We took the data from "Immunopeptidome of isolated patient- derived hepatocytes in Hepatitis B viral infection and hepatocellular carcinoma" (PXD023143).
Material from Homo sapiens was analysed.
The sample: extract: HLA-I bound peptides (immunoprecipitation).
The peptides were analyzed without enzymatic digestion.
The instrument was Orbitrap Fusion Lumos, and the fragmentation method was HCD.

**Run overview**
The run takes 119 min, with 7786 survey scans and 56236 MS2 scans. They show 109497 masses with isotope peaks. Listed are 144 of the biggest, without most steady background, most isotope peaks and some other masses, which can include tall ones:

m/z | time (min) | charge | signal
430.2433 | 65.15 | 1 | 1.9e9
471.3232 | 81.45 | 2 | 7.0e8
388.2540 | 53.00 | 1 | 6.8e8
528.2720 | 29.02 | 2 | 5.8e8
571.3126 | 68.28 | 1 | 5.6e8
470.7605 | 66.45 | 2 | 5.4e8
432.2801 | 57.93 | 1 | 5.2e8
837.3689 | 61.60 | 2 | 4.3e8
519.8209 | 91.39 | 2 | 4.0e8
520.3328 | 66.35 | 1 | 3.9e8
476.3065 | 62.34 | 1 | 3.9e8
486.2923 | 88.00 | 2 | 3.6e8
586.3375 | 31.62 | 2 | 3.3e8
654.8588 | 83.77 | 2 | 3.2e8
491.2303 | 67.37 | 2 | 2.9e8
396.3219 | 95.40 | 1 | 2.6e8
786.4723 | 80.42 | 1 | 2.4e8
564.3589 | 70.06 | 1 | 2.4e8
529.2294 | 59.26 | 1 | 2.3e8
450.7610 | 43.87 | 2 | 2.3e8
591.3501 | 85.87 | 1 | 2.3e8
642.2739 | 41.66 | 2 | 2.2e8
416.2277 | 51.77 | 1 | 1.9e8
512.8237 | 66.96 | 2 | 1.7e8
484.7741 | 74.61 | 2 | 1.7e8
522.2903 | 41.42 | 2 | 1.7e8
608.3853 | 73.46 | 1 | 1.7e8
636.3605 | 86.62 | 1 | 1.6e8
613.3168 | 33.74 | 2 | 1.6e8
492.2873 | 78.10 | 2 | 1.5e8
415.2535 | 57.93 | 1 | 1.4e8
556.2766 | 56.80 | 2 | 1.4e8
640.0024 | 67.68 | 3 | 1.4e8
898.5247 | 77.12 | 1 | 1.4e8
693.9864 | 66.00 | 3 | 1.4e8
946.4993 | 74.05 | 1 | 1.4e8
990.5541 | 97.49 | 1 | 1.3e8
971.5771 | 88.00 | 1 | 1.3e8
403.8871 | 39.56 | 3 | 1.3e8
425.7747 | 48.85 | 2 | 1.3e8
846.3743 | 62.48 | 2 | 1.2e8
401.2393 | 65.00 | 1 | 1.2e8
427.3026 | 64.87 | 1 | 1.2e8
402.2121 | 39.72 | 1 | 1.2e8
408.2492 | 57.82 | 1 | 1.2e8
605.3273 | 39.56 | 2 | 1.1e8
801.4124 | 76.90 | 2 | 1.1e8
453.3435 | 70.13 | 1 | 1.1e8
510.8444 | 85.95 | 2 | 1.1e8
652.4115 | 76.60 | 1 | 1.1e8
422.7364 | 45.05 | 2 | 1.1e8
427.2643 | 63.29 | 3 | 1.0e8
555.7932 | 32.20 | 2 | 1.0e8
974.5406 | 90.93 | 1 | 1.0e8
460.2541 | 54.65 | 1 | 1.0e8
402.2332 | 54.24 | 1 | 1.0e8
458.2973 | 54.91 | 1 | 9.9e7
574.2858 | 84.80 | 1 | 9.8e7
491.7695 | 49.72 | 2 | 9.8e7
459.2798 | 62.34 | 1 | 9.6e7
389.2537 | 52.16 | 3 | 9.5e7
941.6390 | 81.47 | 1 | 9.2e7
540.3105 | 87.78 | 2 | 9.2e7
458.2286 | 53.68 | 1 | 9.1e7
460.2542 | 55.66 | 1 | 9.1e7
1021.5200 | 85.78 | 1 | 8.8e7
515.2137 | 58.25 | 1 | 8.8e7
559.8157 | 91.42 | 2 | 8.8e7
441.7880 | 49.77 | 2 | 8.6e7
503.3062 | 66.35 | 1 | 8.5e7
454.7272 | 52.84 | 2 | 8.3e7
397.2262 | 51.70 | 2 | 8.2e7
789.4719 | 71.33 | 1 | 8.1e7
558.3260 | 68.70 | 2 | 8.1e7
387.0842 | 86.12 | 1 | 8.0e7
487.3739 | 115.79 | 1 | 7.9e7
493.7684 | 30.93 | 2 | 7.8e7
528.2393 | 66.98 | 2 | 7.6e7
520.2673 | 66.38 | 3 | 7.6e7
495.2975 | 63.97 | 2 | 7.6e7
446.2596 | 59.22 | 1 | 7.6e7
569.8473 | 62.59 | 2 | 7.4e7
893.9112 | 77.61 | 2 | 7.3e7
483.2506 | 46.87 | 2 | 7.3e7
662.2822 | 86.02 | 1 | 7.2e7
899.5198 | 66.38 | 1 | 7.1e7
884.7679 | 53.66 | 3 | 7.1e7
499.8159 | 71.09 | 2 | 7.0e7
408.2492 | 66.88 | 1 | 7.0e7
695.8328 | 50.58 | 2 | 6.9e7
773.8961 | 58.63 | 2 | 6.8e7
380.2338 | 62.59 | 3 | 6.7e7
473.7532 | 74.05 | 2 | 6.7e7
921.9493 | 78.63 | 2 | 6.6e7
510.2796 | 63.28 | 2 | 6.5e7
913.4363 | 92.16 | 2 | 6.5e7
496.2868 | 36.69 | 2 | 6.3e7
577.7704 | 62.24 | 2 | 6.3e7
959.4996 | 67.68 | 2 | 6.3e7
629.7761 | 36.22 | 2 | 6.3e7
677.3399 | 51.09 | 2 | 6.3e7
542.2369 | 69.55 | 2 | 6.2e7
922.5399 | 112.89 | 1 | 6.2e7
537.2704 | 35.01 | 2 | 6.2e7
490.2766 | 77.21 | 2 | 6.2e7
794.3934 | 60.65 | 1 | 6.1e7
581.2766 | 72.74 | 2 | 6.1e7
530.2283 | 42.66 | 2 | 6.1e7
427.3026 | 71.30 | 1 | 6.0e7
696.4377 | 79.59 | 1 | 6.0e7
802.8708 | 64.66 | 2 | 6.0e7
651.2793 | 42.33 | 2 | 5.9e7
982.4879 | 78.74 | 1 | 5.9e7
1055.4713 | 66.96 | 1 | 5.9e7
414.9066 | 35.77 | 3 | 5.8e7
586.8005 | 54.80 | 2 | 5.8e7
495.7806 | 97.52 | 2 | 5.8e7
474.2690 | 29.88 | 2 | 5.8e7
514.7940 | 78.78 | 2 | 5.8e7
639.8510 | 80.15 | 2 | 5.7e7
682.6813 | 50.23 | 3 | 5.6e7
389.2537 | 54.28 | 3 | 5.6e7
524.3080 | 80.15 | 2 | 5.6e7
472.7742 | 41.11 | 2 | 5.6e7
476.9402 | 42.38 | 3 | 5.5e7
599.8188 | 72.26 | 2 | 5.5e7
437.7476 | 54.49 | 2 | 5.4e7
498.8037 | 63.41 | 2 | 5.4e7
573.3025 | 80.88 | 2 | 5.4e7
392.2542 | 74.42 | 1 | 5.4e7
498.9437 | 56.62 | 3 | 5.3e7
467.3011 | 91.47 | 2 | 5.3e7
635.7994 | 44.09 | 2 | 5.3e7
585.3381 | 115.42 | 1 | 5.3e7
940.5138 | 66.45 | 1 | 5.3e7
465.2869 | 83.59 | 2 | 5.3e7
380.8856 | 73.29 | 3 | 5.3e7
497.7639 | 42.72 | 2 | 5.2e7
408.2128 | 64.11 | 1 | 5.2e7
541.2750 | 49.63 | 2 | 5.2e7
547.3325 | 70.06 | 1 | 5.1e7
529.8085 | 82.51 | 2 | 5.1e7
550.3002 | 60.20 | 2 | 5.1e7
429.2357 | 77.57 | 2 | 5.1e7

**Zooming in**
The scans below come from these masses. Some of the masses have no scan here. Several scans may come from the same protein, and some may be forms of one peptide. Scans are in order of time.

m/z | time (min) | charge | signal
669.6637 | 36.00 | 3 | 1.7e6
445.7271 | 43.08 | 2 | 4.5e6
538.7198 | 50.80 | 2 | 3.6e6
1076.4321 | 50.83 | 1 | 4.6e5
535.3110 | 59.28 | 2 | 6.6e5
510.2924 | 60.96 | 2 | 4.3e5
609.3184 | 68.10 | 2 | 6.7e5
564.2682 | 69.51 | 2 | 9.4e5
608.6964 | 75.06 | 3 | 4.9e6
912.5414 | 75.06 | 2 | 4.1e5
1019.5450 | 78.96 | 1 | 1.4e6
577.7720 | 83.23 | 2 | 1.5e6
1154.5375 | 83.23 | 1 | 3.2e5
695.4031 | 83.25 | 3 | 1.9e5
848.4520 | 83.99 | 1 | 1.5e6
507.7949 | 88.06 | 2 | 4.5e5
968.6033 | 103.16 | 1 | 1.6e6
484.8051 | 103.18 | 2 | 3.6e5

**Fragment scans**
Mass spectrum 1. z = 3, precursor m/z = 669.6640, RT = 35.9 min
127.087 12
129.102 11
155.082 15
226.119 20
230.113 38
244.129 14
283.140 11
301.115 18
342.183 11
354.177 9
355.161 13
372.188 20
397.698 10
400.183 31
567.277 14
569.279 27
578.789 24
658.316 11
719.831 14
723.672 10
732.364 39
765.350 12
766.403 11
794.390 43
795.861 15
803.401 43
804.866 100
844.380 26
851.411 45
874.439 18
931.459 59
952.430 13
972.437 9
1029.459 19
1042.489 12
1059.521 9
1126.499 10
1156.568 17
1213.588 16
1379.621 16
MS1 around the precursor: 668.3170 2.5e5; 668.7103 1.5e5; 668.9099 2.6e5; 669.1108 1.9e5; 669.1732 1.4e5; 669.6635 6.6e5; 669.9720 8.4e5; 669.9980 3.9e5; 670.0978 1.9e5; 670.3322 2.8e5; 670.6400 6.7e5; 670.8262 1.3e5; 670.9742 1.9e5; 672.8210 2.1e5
Interpretation: AGAGAGGAQTGLFPGAPKGATCF
How sure: 40%
Assignments: 931.46 y21-NH3^2, 851.41 y9, 794.39 y8, 803.40 y17-NH3^2, 230.11 internal GAT, 226.12 internal PGA, 1156.57 b14, 1213.59 b15, 1042.49 b13-NH3, 397.70 y8^2, 1059.52 b13

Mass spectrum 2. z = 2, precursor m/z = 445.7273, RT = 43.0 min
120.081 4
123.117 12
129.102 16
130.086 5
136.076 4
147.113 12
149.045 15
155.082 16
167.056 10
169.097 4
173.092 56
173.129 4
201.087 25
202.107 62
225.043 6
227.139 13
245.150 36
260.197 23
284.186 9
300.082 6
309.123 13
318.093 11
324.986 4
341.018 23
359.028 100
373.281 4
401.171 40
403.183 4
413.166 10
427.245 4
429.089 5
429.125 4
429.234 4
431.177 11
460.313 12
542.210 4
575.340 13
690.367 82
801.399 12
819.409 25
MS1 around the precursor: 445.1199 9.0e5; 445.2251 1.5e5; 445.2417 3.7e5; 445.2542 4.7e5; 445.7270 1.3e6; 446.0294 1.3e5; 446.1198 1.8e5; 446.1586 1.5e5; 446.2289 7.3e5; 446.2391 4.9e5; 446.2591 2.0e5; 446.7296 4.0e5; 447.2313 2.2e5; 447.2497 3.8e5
Interpretation: AEDDSILK
How sure: 99%
Assignments: 690.37 y6, 173.09 a2, 201.09 b2, 819.41 y7, 260.20 y2, 129.10 y1-H2O, 575.34 y5, 460.31 y4, 147.11 y1, 801.40 y7-H2O, 318.09 internal DDS, 431.18 internal DDSI, 300.08 internal DDS-H2O, 130.09 y1-NH3, 373.28 y3, 429.23 internal DSIL

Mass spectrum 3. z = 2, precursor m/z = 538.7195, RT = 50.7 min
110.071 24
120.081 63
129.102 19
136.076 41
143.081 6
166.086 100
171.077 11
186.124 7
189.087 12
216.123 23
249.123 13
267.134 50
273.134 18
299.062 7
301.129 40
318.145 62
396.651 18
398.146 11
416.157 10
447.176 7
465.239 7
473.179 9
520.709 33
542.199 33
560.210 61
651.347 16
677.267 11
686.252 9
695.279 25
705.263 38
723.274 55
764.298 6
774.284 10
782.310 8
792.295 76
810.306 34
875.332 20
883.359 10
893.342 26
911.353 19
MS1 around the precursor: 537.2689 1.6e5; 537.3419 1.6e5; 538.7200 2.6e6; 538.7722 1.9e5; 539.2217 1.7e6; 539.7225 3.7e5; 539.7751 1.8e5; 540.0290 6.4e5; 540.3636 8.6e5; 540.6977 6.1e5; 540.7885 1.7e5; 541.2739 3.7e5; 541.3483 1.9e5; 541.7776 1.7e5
Interpretation: HYDGSYSTF
How sure: 99%
Assignments: 166.09 y1, 792.30 b7-H2O, 120.08 immonium F, 560.21 b5, 723.27 b6, 267.13 y2, 136.08 immonium Y, 301.13 b2, 705.26 b6-H2O, 810.31 b7, 542.20 b5-H2O, 893.34 b8-H2O, 695.28 a6, 110.07 immonium H, 911.35 b8, 273.13 a2, 396.65 b7-H2O^2, 249.12 y2-H2O, 189.09 internal ST, 171.08 internal ST-H2O, 398.15 b3-H2O, 883.36 a8, 416.16 b3, 473.18 b4, 782.31 a7, 447.18 b8-H2O^2

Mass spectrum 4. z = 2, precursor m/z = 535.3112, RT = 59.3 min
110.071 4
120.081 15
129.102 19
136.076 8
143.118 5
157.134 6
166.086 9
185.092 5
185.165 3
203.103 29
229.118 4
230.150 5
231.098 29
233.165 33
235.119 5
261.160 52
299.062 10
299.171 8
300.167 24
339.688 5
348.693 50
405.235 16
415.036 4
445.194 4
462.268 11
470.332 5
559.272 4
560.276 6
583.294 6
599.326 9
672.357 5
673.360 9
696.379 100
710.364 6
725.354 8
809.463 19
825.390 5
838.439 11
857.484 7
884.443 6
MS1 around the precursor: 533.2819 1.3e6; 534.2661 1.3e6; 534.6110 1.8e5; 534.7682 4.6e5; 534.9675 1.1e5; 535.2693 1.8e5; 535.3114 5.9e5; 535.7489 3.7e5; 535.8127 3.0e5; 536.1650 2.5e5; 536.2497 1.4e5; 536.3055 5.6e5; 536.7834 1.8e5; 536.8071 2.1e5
Interpretation: FLLPHSSRL
How sure: 99%
Assignments: 696.38 y6, 261.16 b2, 348.69 y6^2, 233.17 a2, 300.17 y5^2, 809.46 y7, 405.24 y7^2, 120.08 immonium F, 462.27 y4, 599.33 y5, 339.69 y6-H2O^2, 235.12 internal PH, 110.07 immonium H

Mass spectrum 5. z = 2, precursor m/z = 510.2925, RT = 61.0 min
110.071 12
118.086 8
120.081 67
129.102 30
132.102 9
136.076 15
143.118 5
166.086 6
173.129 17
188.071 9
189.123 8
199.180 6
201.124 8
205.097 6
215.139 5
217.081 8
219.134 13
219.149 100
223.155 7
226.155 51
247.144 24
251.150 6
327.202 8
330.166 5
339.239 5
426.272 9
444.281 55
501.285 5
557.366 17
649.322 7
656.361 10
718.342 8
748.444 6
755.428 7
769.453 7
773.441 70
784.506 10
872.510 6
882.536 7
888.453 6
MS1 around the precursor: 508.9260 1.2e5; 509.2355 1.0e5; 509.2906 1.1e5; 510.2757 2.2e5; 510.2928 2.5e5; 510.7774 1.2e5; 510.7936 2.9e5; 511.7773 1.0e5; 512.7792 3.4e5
Interpretation: FVSELPKTV
How sure: 99%
Assignments: 219.15 a2, 773.44 y7, 120.08 immonium F, 444.28 y4, 226.16 internal PK, 247.14 b2, 557.37 y5, 219.13 y2, 426.27 y4-H2O, 118.09 y1, 327.20 internal PKT, 201.12 y2-H2O, 217.08 internal SE, 755.43 y7-H2O, 872.51 y8, 339.24 internal LPK, 501.29 precursor-H2O^2, 330.17 internal SEL

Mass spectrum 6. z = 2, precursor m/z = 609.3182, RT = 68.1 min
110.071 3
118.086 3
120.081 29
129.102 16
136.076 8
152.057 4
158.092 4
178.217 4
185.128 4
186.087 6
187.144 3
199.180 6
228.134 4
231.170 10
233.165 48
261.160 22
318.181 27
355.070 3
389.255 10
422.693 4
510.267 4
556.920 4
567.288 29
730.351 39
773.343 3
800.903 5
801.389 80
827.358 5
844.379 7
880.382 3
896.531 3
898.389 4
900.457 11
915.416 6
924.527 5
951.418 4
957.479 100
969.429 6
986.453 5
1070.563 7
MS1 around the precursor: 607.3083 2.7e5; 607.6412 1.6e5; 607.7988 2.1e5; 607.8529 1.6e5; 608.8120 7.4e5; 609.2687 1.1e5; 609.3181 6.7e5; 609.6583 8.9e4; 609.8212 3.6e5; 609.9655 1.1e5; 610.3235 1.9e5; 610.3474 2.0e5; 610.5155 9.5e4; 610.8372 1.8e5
Interpretation: FLGVAYGATRY
How sure: 99%
Assignments: 957.48 y9, 801.39 y7, 233.17 a2, 730.35 y6, 567.29 y5, 120.08 immonium F, 318.18 b3, 261.16 b2, 900.46 y8, 136.08 immonium Y, 1070.56 y10, 228.13 internal GVA, 510.27 y4

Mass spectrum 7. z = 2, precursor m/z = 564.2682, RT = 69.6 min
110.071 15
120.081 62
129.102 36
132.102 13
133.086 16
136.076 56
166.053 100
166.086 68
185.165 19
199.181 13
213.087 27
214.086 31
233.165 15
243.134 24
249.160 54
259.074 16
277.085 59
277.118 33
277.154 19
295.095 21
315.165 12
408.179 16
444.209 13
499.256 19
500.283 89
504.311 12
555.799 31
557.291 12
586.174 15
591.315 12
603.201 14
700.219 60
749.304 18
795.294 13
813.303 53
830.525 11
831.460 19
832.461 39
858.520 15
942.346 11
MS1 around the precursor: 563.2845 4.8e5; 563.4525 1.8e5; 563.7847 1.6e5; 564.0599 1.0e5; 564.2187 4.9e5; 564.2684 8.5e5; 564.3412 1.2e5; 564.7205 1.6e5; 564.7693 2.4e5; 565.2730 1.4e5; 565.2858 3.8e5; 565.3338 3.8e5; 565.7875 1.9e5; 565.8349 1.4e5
Interpretation: YLSNLELEM[Oxidation]
How sure: 99%
Assignments: 166.05 y1, 277.09 y2-H2O, 136.08 immonium Y, 249.16 a2, 295.10 y2, 277.15 b2, 408.18 y3, 444.21 internal SNLE, 315.17 internal LSN, 591.32 b5

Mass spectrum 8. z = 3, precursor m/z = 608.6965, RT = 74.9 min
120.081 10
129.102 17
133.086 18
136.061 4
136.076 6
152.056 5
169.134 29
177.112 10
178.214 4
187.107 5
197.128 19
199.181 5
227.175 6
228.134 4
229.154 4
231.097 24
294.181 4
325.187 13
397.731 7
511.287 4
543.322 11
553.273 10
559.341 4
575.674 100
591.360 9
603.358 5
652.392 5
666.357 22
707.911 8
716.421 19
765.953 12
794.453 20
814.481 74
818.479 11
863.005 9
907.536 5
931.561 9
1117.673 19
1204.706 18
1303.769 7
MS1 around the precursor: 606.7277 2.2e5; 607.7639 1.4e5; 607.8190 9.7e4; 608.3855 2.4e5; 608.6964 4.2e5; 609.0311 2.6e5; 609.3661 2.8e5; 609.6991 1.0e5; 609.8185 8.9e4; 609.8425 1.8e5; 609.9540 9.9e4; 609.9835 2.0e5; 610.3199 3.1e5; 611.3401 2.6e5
Interpretation: VPPVQVSPLIKLGRYSA
How sure: 99%
Assignments: 575.67 y16^3, 814.48 y15^2, 169.13 a2, 666.36 y6, 794.45 y7, 1117.67 y10, 197.13 b2, 716.42 y13^2, 1204.71 y11, 325.19 internal PVQ, 765.95 y14^2, 543.32 y15^3, 553.27 y5, 863.01 y16^2, 707.91 y13-NH3^2, 1303.77 y12, 397.73 y7^2, 227.18 internal LI, 136.08 immonium Y, 907.54 y8, 652.39 y12^2, 199.18 internal LI-CO, 187.11 internal VS, 228.13 internal VQ, 559.34 y10^2, 294.18 b3, 511.29 internal PVQVS

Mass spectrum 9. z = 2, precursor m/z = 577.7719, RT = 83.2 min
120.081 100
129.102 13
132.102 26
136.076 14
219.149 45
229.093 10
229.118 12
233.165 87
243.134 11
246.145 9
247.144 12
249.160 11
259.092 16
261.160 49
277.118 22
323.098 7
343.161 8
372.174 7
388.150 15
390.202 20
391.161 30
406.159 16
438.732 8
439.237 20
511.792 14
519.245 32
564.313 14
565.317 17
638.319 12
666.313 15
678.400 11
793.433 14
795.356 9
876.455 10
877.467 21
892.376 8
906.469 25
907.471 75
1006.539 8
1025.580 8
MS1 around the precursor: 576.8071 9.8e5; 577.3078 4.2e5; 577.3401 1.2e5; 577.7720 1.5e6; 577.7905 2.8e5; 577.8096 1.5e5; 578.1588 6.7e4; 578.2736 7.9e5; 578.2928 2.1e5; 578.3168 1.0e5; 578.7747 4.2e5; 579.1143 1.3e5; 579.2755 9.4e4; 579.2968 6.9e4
Interpretation: FLEEFENNL
How sure: 99%
Assignments: 120.08 immonium F, 233.17 a2, 261.16 b2, 519.25 b4, 391.16 internal FEN, 132.10 y1, 277.12 internal EF, 390.20 b3, 259.09 internal EE, 406.16 internal EEF, 666.31 b5, 388.15 internal EEF-H2O, 638.32 a5, 229.12 y2-NH3, 243.13 internal LE, 229.09 internal NN, 246.15 y2, 795.36 b6, 343.16 y3-NH3, 892.38 b7-NH3, 372.17 internal LEE

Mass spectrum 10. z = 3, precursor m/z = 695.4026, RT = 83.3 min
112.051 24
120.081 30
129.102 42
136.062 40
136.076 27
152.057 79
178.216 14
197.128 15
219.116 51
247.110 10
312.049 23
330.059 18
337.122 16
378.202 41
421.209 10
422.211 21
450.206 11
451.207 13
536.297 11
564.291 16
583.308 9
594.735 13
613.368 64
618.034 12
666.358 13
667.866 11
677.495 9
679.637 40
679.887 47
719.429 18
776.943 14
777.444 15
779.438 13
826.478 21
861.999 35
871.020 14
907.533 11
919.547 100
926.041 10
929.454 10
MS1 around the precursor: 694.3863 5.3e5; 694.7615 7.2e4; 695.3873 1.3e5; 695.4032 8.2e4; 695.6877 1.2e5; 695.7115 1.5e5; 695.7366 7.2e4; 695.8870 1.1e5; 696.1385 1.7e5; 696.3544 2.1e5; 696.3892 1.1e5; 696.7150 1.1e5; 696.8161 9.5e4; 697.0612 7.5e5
Interpretation: M[Oxidation]VPPVQVSPLIKLGRYSAL
How sure: 90%
Assignments: 919.55 y17^2, 613.37 y17^3, 219.12 a2, 136.08 immonium Y, 871.02 y16^2, 779.44 y7, 666.36 y6, 907.53 y8, 247.11 b2

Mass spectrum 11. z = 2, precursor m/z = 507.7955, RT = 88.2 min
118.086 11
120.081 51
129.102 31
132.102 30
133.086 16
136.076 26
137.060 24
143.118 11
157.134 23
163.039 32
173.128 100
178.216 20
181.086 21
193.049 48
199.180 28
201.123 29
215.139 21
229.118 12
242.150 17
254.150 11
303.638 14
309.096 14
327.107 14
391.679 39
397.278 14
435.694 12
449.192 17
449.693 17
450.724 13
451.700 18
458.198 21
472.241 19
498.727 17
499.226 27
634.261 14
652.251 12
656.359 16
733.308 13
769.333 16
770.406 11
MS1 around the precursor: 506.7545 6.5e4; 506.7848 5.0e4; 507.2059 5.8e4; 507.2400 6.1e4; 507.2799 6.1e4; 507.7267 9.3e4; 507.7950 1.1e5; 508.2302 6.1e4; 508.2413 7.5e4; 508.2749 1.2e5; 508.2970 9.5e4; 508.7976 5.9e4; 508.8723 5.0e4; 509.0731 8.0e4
Interpretation: LQTEIANLL
How sure: 90%
Assignments: 132.10 y1, 472.24 b4, 242.15 b2, 656.36 b6, 770.41 b7

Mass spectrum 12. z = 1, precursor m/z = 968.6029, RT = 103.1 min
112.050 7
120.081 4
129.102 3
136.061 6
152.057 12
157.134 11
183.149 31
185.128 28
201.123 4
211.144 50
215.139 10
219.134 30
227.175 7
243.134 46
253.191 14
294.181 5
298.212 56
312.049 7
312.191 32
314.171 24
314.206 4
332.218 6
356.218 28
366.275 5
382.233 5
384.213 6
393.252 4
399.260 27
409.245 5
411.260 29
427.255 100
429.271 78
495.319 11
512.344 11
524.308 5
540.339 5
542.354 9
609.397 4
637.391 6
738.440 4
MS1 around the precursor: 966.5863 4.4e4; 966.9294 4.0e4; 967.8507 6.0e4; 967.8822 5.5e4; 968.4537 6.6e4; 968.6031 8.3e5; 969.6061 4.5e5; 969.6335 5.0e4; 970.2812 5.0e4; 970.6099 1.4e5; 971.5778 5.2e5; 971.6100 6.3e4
Interpretation: ALLEIPLTV
How sure: 99%
Assignments: 427.26 b4, 429.27 y4, 298.21 b3, 211.14 internal IP, 243.13 internal LE, 312.19 internal PLT, 183.15 internal IP-CO, 219.13 y2, 411.26 y4-H2O, 356.22 internal LLE, 185.13 b2, 399.26 a4, 157.13 a2, 512.34 a5, 215.14 internal LT, 542.35 y5, 227.18 internal LL, 637.39 b6, 332.22 y3, 540.34 b5, 294.18 internal PLT-H2O, 409.25 b4-H2O, 201.12 y2-H2O, 609.40 a6, 314.21 y3-H2O

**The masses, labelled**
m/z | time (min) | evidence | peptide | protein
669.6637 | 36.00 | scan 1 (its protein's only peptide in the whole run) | AGAGAGGAQTGLFPGAPKGATCF (only a guess) | ZFPM1, if the peptide is right (rests on one peptide)
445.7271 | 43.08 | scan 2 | AEDDSILK | ATP5ME
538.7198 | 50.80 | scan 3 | HYDGSYSTF | A2M
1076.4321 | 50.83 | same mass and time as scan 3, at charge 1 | HYDGSYSTF | A2M
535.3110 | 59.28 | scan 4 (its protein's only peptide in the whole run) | FLLPHSSRL | MAN1C1 (rests on one peptide)
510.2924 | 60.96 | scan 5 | FVSELPKTV | ACSM5
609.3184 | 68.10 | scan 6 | FLGVAYGATRY | ATP5ME
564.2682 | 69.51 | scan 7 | YLSNLELEM[Oxidation] | RAPGEF2
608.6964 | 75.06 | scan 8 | VPPVQVSPLIKLGRYSA | ATP5ME
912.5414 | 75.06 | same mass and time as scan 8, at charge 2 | VPPVQVSPLIKLGRYSA | ATP5ME
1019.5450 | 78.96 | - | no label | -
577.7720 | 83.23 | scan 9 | FLEEFENNL | RAPGEF2
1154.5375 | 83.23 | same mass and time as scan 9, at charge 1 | FLEEFENNL | RAPGEF2
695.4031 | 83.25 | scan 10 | M[Oxidation]VPPVQVSPLIKLGRYSAL | ATP5ME
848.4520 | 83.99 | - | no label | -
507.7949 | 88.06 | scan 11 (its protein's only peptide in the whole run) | LQTEIANLL | FOS (rests on one peptide)
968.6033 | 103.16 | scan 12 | ALLEIPLTV | A2M
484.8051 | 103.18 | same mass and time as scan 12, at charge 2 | ALLEIPLTV | A2M

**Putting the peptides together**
- Scans 2, 6, 8 and 10: 4 peptides of ATP synthase F(0) complex subunit e, mitochondrial (ATP5ME, P56385). These scans cover residues 1-30 and 62-69 of its 69 residues.
- Scans 3 and 12: 2 peptides of Alpha-2-macroglobulin (A2M, P01023). These scans cover residues 1020-1028 and 1108-1116 of its 1474 residues.
- Scans 7 and 9: 2 peptides of Rap guanine nucleotide exchange factor 2 (RAPGEF2, Q9Y4G8). These scans cover residues 353-361 and 980-988 of its 1499 residues.